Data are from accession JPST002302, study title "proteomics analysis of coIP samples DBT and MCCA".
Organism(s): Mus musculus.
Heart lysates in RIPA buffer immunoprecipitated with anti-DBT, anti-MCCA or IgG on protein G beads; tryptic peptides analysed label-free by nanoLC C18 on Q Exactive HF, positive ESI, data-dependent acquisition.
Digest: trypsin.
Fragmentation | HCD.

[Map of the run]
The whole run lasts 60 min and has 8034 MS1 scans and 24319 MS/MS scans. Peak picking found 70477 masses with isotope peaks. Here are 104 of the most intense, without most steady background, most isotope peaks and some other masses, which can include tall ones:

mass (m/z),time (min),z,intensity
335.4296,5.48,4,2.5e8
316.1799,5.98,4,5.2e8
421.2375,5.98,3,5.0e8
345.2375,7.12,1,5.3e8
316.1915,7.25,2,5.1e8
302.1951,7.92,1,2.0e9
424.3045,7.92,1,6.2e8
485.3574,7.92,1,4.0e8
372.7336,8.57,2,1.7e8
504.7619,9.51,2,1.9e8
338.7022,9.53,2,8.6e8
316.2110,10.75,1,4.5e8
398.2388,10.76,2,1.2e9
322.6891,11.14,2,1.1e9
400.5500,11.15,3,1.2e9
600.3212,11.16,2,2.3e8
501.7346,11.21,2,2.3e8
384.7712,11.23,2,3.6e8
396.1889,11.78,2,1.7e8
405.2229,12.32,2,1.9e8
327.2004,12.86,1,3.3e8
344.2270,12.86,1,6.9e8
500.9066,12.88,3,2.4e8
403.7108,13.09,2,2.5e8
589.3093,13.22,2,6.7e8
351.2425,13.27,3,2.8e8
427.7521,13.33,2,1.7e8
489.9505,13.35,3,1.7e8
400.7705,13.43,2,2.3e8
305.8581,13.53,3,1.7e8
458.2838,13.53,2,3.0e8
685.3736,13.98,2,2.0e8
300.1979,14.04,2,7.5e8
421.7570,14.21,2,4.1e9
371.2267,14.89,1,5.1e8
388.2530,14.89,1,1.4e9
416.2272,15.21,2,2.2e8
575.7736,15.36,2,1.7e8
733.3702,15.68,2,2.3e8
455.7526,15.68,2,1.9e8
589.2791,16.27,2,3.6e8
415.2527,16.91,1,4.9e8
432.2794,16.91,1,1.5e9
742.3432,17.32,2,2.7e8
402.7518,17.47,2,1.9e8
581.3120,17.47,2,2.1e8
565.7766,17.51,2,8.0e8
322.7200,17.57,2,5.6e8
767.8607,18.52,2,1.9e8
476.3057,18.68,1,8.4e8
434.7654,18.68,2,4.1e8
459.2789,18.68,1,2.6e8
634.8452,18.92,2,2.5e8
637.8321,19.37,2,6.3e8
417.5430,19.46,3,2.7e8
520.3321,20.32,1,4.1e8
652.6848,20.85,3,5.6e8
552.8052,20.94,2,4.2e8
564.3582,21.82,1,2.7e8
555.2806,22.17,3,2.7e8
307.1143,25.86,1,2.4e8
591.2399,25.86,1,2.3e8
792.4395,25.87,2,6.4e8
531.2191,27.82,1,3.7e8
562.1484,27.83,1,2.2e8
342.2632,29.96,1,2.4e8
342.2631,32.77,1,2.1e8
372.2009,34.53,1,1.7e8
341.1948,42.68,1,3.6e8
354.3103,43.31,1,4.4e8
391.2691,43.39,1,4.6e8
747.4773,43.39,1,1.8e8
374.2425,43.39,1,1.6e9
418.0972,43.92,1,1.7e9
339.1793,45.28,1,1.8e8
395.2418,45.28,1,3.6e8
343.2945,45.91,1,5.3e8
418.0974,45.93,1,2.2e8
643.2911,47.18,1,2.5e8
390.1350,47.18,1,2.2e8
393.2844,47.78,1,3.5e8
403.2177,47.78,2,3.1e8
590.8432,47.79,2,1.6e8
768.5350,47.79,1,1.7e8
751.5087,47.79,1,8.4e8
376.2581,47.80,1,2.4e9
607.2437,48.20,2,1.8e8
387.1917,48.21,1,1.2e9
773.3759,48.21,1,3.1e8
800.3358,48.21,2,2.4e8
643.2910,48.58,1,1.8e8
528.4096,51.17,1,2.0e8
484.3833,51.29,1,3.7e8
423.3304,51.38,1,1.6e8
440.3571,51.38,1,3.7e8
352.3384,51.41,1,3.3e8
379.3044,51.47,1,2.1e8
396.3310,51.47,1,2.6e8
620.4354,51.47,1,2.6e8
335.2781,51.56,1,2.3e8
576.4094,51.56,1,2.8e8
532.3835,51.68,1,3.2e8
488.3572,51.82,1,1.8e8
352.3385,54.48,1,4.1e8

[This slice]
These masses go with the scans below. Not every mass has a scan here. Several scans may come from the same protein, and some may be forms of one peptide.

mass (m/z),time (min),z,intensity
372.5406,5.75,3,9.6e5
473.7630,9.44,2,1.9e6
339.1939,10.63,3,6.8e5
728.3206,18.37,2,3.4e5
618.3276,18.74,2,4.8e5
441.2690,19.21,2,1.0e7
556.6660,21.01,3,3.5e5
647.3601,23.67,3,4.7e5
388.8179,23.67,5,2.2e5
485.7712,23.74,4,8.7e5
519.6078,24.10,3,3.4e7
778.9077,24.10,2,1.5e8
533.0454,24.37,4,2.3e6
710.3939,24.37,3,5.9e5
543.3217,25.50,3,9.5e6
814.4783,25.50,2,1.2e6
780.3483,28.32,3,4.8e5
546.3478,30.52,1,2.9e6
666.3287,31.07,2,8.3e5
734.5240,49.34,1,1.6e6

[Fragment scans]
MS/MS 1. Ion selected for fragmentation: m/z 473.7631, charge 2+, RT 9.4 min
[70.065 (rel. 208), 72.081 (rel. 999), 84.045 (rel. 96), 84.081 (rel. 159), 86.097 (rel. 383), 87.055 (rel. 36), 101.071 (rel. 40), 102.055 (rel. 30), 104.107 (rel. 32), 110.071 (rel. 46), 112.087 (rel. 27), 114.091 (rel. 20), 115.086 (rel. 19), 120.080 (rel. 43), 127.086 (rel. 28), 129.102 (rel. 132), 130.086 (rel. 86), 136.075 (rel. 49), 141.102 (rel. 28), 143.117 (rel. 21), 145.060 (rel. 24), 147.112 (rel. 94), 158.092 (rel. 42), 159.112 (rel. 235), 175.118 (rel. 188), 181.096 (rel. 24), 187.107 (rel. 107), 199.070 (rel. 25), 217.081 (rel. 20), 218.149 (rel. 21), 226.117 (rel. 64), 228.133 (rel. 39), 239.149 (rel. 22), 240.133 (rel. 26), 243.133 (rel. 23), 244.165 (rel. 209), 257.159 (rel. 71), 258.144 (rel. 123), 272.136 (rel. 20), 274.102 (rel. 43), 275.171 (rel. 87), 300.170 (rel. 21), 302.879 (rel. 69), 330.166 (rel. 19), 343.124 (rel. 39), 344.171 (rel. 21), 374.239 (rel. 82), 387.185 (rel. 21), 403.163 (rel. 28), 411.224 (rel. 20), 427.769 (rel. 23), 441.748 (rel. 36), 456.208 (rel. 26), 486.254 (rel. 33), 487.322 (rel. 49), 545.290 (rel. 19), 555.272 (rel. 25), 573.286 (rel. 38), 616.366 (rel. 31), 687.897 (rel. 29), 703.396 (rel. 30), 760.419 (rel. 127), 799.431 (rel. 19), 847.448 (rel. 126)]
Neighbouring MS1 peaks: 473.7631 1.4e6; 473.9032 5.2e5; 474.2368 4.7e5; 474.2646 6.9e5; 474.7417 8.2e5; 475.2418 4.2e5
Candidate sequences:
  VSGSELVQK 99%
Marked peaks: immonium V (72.081) | immonium E-H2O (84.045) | immonium K-NH3 (84.081) | immonium L/I (86.097) | immonium Q (101.071) | immonium E (102.055) | y1-H2O (129.102) | y1-NH3 (130.086) | int SG (145.060) | y1 (147.112) | a2 (159.112) | b2 (187.107) | int SE-H2O (199.070) | int SE (217.081) | b3-H2O (226.117) | int VQ (228.133) | int EL (243.133) | y4++ (244.165) | y2-H2O (257.159) | y2-NH3 (258.144) | int GSE (274.102) | y2 (275.171) | y5-NH3++ (300.170) | int SEL (330.166) | y3 (374.239) | int GSEL (387.185) | y4 (487.322) | a6 (545.290) | b6-H2O (555.272) | b6 (573.286) | y5 (616.366) | y6 (703.396) | y7 (760.419) | y8 (847.448)

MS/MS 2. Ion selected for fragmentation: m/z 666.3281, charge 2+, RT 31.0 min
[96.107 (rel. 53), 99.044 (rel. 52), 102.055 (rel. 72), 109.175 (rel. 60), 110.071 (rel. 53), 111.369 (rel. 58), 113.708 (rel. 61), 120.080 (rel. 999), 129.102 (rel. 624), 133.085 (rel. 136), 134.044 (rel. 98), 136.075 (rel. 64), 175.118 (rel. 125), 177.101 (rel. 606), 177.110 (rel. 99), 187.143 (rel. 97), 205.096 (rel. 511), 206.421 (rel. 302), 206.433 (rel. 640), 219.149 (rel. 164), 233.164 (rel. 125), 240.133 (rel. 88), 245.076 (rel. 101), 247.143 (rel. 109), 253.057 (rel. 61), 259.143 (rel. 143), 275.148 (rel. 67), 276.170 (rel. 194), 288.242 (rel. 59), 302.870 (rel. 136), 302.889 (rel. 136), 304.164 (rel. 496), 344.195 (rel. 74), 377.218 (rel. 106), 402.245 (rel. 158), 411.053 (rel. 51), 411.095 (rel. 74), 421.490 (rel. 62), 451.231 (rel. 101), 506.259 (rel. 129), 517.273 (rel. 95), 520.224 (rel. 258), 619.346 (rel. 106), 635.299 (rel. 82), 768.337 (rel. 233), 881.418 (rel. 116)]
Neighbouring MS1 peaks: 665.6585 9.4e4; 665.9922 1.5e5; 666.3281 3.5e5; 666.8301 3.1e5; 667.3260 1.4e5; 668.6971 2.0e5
Candidate sequences:
  GFVFITFKEED 99%
Marked peaks: immonium E (102.055) | immonium F (120.080) | y1 (134.044) | a2 (177.101) | b2 (205.096) | int FV-CO (219.149) | y2-H2O (245.076) | int FV (247.143) | a3 (276.170) | b3 (304.164) | int TFK (377.218) | b4 (451.231) | int TFKE (506.259) | y4 (520.224) | y6 (768.337) | y7 (881.418)

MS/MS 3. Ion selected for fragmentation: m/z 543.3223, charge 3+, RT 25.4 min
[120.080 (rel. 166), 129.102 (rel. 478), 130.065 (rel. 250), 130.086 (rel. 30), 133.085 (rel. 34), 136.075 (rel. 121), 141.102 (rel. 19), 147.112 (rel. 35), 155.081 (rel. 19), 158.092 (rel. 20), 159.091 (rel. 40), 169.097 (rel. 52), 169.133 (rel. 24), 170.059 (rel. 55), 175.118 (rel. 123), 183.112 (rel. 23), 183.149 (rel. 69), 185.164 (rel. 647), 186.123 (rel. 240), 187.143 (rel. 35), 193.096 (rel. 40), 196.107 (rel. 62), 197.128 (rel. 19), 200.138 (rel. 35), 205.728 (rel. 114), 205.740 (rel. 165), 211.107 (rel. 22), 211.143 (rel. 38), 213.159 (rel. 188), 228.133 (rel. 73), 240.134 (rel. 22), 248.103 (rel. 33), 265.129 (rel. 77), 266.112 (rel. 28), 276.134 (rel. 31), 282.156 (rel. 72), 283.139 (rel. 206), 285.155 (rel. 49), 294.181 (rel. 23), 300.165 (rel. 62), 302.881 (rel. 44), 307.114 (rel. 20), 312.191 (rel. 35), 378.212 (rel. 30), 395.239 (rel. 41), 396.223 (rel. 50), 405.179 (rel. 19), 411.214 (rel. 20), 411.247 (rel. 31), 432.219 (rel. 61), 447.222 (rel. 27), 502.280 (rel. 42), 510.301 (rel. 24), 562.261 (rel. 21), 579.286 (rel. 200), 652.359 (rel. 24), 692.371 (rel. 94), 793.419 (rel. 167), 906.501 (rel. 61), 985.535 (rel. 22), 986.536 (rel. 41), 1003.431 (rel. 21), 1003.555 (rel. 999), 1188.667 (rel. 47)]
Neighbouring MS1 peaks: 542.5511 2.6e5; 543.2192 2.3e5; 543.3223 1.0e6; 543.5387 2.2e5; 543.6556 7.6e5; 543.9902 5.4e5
Candidate sequences:
  LVINGKPITIFQER 99%
Marked peaks: immonium F (120.080) | y1-NH3 (158.092) | y1 (175.118) | int PI-CO (183.149) | a2 (185.164) | int GK (186.123) | int IN-CO (200.138) | int PI (211.143) | b2 (213.159) | int IN (228.133) | int FQ (276.134) | int ING (285.155) | int PIT-H2O (294.181) | int NGK (300.165) | int PIT (312.191) | int FQE (405.179) | y3 (432.219) | y8++ (502.280) | y4-NH3 (562.261) | y4 (579.286) | y5 (692.371) | y6 (793.419) | y7 (906.501) | y8-H2O (985.535) | y8-NH3 (986.536) | y8 (1003.555) | y10 (1188.667)

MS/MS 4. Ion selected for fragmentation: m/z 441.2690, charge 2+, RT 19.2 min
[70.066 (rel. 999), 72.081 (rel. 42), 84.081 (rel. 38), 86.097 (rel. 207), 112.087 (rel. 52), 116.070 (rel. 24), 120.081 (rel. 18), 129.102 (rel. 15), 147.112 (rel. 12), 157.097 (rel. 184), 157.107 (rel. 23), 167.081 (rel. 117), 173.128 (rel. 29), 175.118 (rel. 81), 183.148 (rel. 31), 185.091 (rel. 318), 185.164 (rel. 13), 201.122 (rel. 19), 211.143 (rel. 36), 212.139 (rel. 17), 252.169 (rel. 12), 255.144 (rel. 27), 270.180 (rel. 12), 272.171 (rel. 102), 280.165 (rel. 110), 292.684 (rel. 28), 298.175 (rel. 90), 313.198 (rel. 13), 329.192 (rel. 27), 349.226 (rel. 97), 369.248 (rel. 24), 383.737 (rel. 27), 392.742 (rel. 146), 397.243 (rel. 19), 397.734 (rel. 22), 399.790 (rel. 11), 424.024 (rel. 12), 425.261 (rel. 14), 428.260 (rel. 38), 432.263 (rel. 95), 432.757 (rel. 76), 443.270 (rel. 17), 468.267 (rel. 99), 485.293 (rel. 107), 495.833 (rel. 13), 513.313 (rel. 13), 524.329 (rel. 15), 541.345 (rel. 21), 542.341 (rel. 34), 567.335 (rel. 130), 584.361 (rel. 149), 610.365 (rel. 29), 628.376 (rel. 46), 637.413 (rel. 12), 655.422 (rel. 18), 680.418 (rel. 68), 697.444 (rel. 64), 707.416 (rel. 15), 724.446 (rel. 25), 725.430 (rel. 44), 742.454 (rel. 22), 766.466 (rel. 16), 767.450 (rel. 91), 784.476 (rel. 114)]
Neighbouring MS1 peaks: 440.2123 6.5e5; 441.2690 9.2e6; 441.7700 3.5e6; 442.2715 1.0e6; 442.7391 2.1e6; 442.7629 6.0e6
Candidate sequences:
  RPVPEKR 25%
Marked peaks: immonium P (70.066) | immonium V (72.081) | immonium K-NH3 (84.081) | immonium R-NH3 (112.087) | y1-H2O (157.107) | y1 (175.118) | y3 (432.263) | precursor-NH3++ (432.757) | y5-H2O (610.365) | y5 (628.376) | b6 (707.416) | y6 (725.430)

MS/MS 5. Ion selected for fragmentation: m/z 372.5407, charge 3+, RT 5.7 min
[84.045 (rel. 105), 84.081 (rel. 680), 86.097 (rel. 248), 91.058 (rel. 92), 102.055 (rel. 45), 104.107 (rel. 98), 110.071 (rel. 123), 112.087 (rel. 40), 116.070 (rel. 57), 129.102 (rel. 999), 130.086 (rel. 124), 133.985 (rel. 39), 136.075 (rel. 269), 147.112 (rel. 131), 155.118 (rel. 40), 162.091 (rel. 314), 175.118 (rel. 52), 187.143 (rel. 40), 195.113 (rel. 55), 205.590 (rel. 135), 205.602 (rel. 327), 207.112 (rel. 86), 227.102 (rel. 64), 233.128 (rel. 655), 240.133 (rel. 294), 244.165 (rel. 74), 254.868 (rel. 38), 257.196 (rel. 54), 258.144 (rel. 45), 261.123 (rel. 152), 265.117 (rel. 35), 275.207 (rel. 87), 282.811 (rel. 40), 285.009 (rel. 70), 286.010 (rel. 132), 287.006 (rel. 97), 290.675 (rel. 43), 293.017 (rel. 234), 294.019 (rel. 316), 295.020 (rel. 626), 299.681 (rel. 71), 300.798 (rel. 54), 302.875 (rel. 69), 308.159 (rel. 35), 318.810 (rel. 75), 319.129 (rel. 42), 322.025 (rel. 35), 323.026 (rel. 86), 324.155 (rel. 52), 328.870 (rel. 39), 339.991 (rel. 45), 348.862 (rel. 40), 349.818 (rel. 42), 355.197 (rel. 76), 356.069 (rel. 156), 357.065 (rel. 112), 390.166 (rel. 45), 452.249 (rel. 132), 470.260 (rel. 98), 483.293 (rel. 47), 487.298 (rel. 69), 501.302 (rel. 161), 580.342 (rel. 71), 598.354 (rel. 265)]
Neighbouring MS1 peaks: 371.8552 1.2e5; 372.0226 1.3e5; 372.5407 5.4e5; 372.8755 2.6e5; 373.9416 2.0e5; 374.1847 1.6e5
Candidate sequences:
  [Delta:H(2)C(2)]-AYEKPPEKK 85%
Marked peaks: immonium E-H2O (84.045) | immonium K-NH3 (84.081) | immonium E (102.055) | y1-H2O (129.102) | y1-NH3 (130.086) | immonium Y (136.075) | y1 (147.112) | a2 (233.128) | y2-H2O (257.196) | b2 (261.123) | y2 (275.207) | y5-H2O++ (290.675) | y5++ (299.681) | b5++ (308.159) | int PPE (324.155) | int EKP (355.197) | b3 (390.166) | int EKPP (452.249) | y4-H2O (483.293) | y4 (501.302) | y5-H2O (580.342) | y5 (598.354)

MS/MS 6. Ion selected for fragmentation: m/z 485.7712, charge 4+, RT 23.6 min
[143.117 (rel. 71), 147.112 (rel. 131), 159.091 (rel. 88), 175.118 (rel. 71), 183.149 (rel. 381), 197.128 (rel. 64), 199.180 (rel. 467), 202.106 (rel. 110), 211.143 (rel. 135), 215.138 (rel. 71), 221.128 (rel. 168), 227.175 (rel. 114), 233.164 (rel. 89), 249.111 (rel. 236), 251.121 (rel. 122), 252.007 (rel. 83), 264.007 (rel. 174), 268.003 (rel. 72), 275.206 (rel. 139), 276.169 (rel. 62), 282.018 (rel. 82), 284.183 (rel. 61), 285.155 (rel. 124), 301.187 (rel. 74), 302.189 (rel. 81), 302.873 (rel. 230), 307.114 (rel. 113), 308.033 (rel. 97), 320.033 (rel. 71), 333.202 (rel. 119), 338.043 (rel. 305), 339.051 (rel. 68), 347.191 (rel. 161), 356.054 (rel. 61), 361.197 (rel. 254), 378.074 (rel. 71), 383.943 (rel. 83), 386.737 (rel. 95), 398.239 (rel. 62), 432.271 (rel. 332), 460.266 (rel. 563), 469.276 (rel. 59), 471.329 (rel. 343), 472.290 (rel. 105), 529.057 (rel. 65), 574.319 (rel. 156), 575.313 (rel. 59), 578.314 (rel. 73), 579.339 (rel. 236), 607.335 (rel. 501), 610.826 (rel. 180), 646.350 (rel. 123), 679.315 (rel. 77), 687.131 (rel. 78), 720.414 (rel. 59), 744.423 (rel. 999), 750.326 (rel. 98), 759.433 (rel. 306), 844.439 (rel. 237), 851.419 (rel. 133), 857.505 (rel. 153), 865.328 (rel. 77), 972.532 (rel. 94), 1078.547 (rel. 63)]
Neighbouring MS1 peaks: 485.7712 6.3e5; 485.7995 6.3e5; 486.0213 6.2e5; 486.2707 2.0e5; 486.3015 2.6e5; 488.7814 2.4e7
Candidate sequences:
  RGFVFITFKEEDPVKK 99%
Marked peaks: y1 (147.112) | y2 (275.206) | a3 (333.202) | b3 (361.197) | a4 (432.271) | b4 (460.266) | y4 (471.329) | a5 (579.339) | b5 (607.335) | y10++ (610.826) | b6 (720.414) | y7 (844.439) | y8 (972.532)

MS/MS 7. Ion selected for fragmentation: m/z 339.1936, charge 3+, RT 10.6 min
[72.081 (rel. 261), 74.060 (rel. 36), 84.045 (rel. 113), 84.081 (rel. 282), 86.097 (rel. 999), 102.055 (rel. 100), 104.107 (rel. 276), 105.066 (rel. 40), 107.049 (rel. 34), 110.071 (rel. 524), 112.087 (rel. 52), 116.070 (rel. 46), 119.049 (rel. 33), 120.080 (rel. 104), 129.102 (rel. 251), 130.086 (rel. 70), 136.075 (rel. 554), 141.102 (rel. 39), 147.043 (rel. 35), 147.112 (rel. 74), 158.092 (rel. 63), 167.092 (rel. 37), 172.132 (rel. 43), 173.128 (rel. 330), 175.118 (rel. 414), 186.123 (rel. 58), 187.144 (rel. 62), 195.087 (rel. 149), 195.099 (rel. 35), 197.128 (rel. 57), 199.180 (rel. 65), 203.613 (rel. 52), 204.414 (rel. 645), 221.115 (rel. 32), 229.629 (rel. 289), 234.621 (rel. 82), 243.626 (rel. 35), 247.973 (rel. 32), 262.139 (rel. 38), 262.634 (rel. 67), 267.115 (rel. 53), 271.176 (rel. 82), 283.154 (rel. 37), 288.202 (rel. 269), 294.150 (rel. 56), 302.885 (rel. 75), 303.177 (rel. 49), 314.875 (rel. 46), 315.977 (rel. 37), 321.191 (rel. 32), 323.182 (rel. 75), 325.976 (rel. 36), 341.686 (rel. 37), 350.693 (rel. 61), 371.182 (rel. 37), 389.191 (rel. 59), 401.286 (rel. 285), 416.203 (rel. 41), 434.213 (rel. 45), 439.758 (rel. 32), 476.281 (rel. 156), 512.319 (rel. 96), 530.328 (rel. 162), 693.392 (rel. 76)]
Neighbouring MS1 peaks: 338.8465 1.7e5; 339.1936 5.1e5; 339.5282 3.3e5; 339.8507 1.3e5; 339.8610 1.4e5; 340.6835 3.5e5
Candidate sequences:
  HGKYELLR 99%
Marked peaks: immonium E-H2O (84.045) | immonium K-NH3 (84.081) | immonium L/I (86.097) | immonium E (102.055) | immonium H (110.071) | immonium R-NH3 (112.087) | immonium Y (136.075) | y1-NH3 (158.092) | a2 (167.092) | y1 (175.118) | int GK (186.123) | b2 (195.087) | b4-H2O++ (234.621) | b4++ (243.626) | y2-NH3 (271.176) | y2 (288.202) | b3 (323.182) | y3 (401.286) | y7++ (439.758) | y4-H2O (512.319) | y4 (530.328) | y5 (693.392)

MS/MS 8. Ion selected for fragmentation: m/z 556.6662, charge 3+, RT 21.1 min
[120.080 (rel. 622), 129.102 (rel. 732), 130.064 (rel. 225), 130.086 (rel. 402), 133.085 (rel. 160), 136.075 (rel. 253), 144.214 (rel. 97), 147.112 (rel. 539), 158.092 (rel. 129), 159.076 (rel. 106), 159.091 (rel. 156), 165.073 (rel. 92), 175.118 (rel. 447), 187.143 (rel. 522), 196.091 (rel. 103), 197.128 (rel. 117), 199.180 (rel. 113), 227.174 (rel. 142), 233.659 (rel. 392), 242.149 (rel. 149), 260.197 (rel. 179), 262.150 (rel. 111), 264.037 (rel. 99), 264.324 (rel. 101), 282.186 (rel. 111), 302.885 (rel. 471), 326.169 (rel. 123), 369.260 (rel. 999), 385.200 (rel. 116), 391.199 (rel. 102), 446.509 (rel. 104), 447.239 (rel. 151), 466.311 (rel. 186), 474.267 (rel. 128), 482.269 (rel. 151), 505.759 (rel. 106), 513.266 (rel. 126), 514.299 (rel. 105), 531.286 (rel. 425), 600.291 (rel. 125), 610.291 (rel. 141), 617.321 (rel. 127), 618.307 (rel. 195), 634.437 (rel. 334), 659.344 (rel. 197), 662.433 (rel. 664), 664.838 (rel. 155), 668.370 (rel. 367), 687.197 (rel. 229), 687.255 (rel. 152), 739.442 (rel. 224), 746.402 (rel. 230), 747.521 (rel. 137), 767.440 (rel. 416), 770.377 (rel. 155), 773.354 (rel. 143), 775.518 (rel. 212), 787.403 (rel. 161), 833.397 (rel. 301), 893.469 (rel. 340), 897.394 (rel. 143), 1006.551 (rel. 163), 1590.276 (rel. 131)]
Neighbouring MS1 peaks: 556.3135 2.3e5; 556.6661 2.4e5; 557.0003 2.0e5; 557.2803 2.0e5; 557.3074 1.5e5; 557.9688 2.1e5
Candidate sequences:
  RVLPPVIFKDENLK 99%
Marked peaks: b2-NH3++ (120.080) | y1-H2O (129.102) | y1-NH3 (130.086) | y1 (147.112) | b4++ (233.659) | y2 (260.197) | b5++ (282.186) | b3 (369.260) | int FKD (391.199) | y7++ (447.239) | b4 (466.311) | y5-H2O (600.291) | y5 (618.307) | a6 (634.437) | b6 (662.433) | y6 (746.402) | a7 (747.521) | b7 (775.518) | y7 (893.469) | y8 (1006.551)

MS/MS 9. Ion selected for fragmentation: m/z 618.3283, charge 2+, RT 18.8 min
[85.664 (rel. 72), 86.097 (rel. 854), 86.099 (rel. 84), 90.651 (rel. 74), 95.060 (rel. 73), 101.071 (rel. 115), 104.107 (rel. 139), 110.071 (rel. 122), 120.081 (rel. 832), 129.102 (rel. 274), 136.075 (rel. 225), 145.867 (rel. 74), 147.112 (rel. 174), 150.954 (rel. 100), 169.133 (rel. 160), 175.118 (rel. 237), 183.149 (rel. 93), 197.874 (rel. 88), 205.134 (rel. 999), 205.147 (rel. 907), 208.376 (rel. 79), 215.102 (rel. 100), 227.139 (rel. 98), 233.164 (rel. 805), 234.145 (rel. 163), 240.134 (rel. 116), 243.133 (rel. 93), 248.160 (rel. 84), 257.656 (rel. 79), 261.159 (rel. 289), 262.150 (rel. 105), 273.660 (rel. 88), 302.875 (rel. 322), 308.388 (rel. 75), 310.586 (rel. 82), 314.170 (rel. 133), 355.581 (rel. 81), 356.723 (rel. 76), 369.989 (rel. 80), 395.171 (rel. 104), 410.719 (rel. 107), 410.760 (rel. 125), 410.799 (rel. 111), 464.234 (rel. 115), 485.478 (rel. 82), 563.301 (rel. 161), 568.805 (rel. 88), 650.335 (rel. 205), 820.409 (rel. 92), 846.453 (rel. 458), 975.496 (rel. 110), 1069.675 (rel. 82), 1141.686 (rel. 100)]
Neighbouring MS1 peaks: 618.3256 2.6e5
Candidate sequences:
  FLEPVSVSETK 99%
Marked peaks: immonium L/I (86.097) | immonium F (120.081) | y1-H2O (129.102) | y1 (147.112) | a2 (233.164) | y2 (248.160) | b2 (261.159) | y4 (464.234) | y5 (563.301) | y6 (650.335) | y8 (846.453) | y9 (975.496)

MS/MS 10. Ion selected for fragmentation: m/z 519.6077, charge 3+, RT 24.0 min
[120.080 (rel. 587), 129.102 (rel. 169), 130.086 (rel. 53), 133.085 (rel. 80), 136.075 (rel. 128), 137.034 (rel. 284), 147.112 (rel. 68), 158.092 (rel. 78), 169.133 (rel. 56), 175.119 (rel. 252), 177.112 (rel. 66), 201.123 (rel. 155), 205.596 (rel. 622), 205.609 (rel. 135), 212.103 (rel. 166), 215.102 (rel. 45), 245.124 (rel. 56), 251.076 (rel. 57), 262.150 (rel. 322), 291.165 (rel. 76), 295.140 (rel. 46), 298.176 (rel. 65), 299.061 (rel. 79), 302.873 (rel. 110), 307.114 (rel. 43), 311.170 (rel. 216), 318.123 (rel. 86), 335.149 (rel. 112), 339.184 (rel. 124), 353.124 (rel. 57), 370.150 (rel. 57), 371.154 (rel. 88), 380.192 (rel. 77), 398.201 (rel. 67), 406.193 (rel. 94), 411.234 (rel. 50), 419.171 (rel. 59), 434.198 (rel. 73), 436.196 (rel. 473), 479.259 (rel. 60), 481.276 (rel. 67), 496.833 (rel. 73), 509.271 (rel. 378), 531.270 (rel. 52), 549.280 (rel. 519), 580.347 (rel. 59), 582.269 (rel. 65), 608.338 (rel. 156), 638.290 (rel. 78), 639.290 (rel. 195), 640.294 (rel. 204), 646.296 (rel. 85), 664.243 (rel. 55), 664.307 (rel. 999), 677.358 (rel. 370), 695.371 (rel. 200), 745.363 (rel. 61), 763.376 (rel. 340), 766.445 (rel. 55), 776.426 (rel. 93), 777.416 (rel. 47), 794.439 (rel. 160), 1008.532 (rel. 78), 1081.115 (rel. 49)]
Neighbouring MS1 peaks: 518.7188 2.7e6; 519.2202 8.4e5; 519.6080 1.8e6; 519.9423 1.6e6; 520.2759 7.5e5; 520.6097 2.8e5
Candidate sequences:
  VPTPNVSVVDLTC[Carbamidomethyl]R 98%
Marked peaks: y1-NH3 (158.092) | a2 (169.133) | y1 (175.119) | int PN (212.103) | int VD (215.102) | b3 (298.176) | int PNV (311.170) | y2-NH3 (318.123) | y2 (335.149) | int PNVS (398.201) | y3-NH3 (419.171) | y3 (436.196) | a5 (481.276) | b5 (509.271) | y4-H2O (531.270) | y4 (549.280) | a6 (580.347) | b6 (608.338) | y5-H2O (646.296) | y5 (664.307) | b7-H2O (677.358) | b7 (695.371) | y6-H2O (745.363) | y6 (763.376) | a8 (766.445) | b8-H2O (776.426) | b8-NH3 (777.416) | b8 (794.439) | b10 (1008.532)

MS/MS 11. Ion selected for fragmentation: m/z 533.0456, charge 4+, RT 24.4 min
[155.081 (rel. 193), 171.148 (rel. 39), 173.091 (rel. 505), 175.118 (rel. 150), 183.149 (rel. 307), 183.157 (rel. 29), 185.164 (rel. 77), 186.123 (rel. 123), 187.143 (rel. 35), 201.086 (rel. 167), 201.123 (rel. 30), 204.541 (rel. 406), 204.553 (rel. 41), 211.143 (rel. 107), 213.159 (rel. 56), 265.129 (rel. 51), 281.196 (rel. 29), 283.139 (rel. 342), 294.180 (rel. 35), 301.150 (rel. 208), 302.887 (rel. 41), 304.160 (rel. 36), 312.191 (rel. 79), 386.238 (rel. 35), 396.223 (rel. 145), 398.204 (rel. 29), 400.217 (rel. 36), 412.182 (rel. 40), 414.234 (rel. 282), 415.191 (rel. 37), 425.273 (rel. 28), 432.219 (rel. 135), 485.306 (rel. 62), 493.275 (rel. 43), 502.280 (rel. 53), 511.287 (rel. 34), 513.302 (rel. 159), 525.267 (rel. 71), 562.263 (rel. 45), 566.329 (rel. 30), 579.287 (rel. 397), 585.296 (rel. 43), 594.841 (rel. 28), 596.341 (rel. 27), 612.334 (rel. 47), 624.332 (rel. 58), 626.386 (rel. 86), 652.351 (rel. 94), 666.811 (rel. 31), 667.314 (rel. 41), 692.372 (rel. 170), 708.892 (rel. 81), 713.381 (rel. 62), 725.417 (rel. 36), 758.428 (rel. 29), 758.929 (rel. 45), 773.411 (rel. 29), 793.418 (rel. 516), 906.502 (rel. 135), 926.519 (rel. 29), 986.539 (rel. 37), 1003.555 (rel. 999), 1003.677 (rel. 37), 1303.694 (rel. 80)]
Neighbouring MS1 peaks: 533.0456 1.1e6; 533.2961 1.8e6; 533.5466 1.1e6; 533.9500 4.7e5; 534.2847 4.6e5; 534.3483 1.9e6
Against scan 3, this peptide measures about 501.21 Da heavier. Recurring here: scan 3's y1, y3, y4, y5, y6, y7, y8 and y8++.
Candidate sequences:
  AEN[Deamidated]GKLVIN[Deamidated]GKPITIFQER 90%
Marked peaks: a2 (173.091) | y1 (175.118) | int PI-CO (183.149) | int LV-CO (185.164) | int GK (186.123) | b2 (201.086) | int PI (211.143) | int LV (213.159) | int PIT-H2O (294.180) | int N[Deamidated]GK (301.150) | y2 (304.160) | int PIT (312.191) | int N[Deamidated]GKP (398.204) | int N[Deamidated]GKL (414.234) | y3-NH3 (415.191) | int PITI (425.273) | y3 (432.219) | y8-H2O++ (493.275) | y8++ (502.280) | y4-NH3 (562.263) | y9++ (566.329) | y4 (579.287) | y10++ (594.841) | b12++ (612.334) | y11++ (652.351) | y5 (692.372) | y12++ (708.892) | b7 (713.381) | y13++ (758.428) | y13++ iso1 (758.929) | y6 (793.418) | y7 (906.502) | y8 (1003.555) | y11 (1303.694)

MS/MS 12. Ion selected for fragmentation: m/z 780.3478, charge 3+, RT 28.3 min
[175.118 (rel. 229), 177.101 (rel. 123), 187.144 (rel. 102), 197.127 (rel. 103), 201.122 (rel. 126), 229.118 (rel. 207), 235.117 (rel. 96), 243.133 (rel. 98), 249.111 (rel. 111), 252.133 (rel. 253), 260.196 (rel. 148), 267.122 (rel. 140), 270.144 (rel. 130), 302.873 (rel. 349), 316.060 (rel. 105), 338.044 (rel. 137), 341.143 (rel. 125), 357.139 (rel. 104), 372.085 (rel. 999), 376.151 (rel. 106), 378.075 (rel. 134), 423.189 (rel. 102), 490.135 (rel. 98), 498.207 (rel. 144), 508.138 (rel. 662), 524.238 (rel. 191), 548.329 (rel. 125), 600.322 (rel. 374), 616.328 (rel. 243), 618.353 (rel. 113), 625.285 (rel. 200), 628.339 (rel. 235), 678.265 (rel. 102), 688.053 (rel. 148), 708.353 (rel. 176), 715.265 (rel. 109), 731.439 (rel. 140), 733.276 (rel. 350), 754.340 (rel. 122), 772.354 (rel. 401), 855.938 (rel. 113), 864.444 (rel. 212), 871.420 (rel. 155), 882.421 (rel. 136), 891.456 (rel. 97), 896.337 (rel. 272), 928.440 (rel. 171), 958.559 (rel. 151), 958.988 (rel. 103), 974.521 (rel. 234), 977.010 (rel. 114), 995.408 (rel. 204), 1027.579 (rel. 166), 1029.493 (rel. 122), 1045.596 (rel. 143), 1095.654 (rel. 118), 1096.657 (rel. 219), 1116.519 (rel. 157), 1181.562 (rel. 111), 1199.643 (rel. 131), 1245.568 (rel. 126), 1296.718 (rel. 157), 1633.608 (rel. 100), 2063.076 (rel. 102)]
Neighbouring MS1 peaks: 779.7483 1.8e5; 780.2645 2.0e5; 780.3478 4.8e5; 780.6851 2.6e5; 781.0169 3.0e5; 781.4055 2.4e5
Candidate sequences:
  W[Dioxidation]GEAGAEYVVESTGVFTTM[Oxidation]EK 80%
Marked peaks: y3 (423.189) | y4 (524.238) | y5 (625.285) | y6-CH4SO (708.353) | b7-H2O (715.265) | b7 (733.276) | y6-H2O (754.340) | y6 (772.354) | y8-CH4SO (864.444) | y7 (871.420) | b8 (896.337) | y8 (928.440) | b9 (995.408) | y9 (1029.493) | y10 (1116.519) | y11-CH4SO (1181.562) | y11 (1245.568)

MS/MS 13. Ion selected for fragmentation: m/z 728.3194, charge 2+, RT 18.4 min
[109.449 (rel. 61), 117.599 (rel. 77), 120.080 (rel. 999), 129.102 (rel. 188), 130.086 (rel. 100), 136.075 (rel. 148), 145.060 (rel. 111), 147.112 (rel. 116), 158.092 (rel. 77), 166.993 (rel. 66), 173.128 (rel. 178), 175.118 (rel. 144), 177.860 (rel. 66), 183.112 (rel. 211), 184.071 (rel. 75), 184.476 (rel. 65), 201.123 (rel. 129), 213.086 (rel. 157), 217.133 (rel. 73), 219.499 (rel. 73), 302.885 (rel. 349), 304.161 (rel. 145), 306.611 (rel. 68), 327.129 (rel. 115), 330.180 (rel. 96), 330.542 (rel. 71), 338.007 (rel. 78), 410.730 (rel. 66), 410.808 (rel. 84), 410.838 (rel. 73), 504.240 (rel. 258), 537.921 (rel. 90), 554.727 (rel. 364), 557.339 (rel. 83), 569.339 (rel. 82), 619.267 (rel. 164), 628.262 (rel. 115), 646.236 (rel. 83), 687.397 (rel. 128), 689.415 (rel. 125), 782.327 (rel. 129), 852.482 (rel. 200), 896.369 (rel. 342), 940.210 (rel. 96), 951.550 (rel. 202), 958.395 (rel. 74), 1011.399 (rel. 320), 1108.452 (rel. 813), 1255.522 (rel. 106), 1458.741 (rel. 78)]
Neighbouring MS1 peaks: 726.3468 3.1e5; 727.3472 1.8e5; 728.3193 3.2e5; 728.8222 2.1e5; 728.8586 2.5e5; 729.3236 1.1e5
Candidate sequences:
  VTFPDNYDAEER 99%
Marked peaks: immonium F (120.080) | immonium Y (136.075) | y1-NH3 (158.092) | a2 (173.128) | y1 (175.118) | b2-H2O (183.112) | b2 (201.123) | int PD (213.086) | y2 (304.161) | int PDN (327.129) | b3-H2O (330.180) | y4 (504.240) | y9++ (554.727) | y5 (619.267) | y10++ (628.262) | y6 (782.327) | y7 (896.369) | y8 (1011.399) | y9 (1108.452) | y10 (1255.522)

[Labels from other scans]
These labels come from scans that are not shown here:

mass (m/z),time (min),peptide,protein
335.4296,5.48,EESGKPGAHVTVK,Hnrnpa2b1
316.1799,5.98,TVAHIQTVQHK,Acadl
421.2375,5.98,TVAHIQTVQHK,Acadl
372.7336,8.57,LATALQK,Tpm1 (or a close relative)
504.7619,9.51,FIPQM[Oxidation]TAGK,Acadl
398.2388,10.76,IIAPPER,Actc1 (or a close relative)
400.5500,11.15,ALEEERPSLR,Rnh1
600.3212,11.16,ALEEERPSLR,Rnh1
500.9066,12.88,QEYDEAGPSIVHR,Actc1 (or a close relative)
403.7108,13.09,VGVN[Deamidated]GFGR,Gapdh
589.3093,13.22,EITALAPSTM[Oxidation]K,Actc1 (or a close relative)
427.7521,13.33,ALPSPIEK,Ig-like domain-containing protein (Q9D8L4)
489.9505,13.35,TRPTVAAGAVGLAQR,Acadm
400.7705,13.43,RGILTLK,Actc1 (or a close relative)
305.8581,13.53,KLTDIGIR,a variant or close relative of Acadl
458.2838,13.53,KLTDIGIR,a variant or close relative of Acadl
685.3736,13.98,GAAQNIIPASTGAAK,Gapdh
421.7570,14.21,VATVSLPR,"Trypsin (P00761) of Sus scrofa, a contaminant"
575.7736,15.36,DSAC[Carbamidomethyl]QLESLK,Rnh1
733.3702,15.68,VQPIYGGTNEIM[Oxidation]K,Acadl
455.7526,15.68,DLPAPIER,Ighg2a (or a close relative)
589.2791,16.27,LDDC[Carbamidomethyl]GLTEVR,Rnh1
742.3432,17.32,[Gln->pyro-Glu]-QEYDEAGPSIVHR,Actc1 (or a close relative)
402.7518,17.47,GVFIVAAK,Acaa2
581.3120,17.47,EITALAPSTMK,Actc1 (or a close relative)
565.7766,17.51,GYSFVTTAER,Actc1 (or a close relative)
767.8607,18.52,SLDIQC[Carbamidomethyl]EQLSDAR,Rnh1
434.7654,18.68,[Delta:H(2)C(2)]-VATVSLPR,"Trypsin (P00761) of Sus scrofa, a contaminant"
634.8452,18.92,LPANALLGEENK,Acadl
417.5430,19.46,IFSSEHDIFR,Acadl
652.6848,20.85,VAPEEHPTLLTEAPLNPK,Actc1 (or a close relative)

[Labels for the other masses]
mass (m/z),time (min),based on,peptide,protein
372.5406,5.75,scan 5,[Delta:H(2)C(2)]-AYEKPPEKK,Ilf2
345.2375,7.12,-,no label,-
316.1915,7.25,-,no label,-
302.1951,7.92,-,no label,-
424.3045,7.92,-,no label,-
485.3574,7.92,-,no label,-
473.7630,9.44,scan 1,VSGSELVQK,Psmc5
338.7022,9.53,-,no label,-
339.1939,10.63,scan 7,HGKYELLR,Mrps22
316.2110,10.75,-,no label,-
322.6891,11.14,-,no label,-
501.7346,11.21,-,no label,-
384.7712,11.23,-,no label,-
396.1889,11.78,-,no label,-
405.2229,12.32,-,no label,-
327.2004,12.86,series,"probably an ethoxylated polymer, in a series 44.026 Da apart in neutral mass",-
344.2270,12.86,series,"probably an ethoxylated polymer, in a series 44.026 Da apart in neutral mass",-
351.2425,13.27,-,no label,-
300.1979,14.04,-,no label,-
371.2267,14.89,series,"probably an ethoxylated polymer, in a series 44.026 Da apart in neutral mass",-
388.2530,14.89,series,"probably an ethoxylated polymer, in a series 44.026 Da apart in neutral mass",-
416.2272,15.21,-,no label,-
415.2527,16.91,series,"probably an ethoxylated polymer, in a series 44.026 Da apart in neutral mass",-
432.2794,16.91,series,"probably an ethoxylated polymer, in a series 44.026 Da apart in neutral mass",-
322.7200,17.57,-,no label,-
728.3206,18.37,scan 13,VTFPDNYDAEER,Adprhl1
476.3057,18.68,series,"probably an ethoxylated polymer, in a series 44.026 Da apart in neutral mass",-
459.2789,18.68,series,"probably an ethoxylated polymer, in a series 44.026 Da apart in neutral mass",-
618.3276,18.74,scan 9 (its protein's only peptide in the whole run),FLEPVSVSETK,Amz2 (rests on one peptide)
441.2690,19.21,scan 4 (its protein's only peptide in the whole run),RPVPEKR (only a guess),"Ttn, if the peptide is right (rests on one peptide)"
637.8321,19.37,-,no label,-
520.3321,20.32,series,"probably an ethoxylated polymer, in a series 44.026 Da apart in neutral mass",-
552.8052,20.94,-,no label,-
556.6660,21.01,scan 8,RVLPPVIFKDENLK,Mrps22
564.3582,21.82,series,"probably an ethoxylated polymer, in a series 44.026 Da apart in neutral mass",-
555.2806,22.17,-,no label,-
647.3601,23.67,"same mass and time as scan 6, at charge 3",RGFVFITFKEEDPVKK,Hnrnpab
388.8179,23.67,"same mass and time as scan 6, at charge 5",RGFVFITFKEEDPVKK,Hnrnpab
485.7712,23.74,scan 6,RGFVFITFKEEDPVKK,Hnrnpab
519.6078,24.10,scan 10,VPTPNVSVVDLTC[Carbamidomethyl]R,Gapdh (or a close relative)
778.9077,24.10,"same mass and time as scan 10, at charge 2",VPTPNVSVVDLTC[Carbamidomethyl]R,Gapdh (or a close relative)
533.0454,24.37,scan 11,AEN[Deamidated]GKLVIN[Deamidated]GKPITIFQER,Gapdh
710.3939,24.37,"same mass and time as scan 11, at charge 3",AEN[Deamidated]GKLVIN[Deamidated]GKPITIFQER,Gapdh
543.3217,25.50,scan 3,LVINGKPITIFQER,Gapdh
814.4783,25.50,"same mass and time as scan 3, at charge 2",LVINGKPITIFQER,Gapdh
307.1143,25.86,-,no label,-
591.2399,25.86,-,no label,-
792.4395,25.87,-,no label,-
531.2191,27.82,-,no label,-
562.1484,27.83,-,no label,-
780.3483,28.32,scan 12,W[Dioxidation]GEAGAEYVVESTGVFTTM[Oxidation]EK (uncertain),"Gapdh, if the peptide is right"
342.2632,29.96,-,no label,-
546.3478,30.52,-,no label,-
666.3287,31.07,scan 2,GFVFITFKEED,Hnrnpab
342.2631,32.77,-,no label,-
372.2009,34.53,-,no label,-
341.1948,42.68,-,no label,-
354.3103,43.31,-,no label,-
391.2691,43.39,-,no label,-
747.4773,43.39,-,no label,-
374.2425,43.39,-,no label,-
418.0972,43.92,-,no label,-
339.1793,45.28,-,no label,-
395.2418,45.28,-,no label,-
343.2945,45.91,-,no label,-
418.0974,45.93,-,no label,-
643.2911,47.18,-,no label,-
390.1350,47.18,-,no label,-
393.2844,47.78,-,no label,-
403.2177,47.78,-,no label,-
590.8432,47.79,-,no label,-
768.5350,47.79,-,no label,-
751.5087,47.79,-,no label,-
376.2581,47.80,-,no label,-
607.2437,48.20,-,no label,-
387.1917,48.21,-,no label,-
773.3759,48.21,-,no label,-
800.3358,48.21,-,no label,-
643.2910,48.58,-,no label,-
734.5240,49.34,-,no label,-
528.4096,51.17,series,"probably an ethoxylated polymer, in a series 44.026 Da apart in neutral mass",-
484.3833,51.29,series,"probably an ethoxylated polymer, in a series 44.026 Da apart in neutral mass",-
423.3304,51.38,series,"probably an ethoxylated polymer, in a series 44.026 Da apart in neutral mass",-
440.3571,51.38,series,"probably an ethoxylated polymer, in a series 44.026 Da apart in neutral mass",-
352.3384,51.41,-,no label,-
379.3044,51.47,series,"probably an ethoxylated polymer, in a series 44.026 Da apart in neutral mass",-
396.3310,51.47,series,"probably an ethoxylated polymer, in a series 44.026 Da apart in neutral mass",-
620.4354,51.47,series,"probably an ethoxylated polymer, in a series 44.026 Da apart in neutral mass",-
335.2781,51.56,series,"probably an ethoxylated polymer, in a series 44.026 Da apart in neutral mass",-
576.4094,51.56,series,"probably an ethoxylated polymer, in a series 44.026 Da apart in neutral mass",-
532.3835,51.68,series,"probably an ethoxylated polymer, in a series 44.026 Da apart in neutral mass",-
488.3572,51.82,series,"probably an ethoxylated polymer, in a series 44.026 Da apart in neutral mass",-
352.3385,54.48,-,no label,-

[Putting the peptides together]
- Scans 2 and 6: 2 peptides of Heterogeneous nuclear ribonucleoprotein A/B (Hnrnpab, Q99020). These scans cover residues 200-215 of its 285 residues.
- Scans 3, 10 and 11: 3 peptides of Glyceraldehyde-3-phosphate dehydrogenase (Gapdh, P16858). These scans cover residues 60-78 and 233-246 of its 333 residues. 1 of the peptides could also come from a close relative. Scan 12 may belong here too.
- Scans 7 and 8: 2 peptides of Small ribosomal subunit protein mS22 (Mrps22, Q9CXW2). These scans cover residues 202-215 and 255-262 of its 359 residues.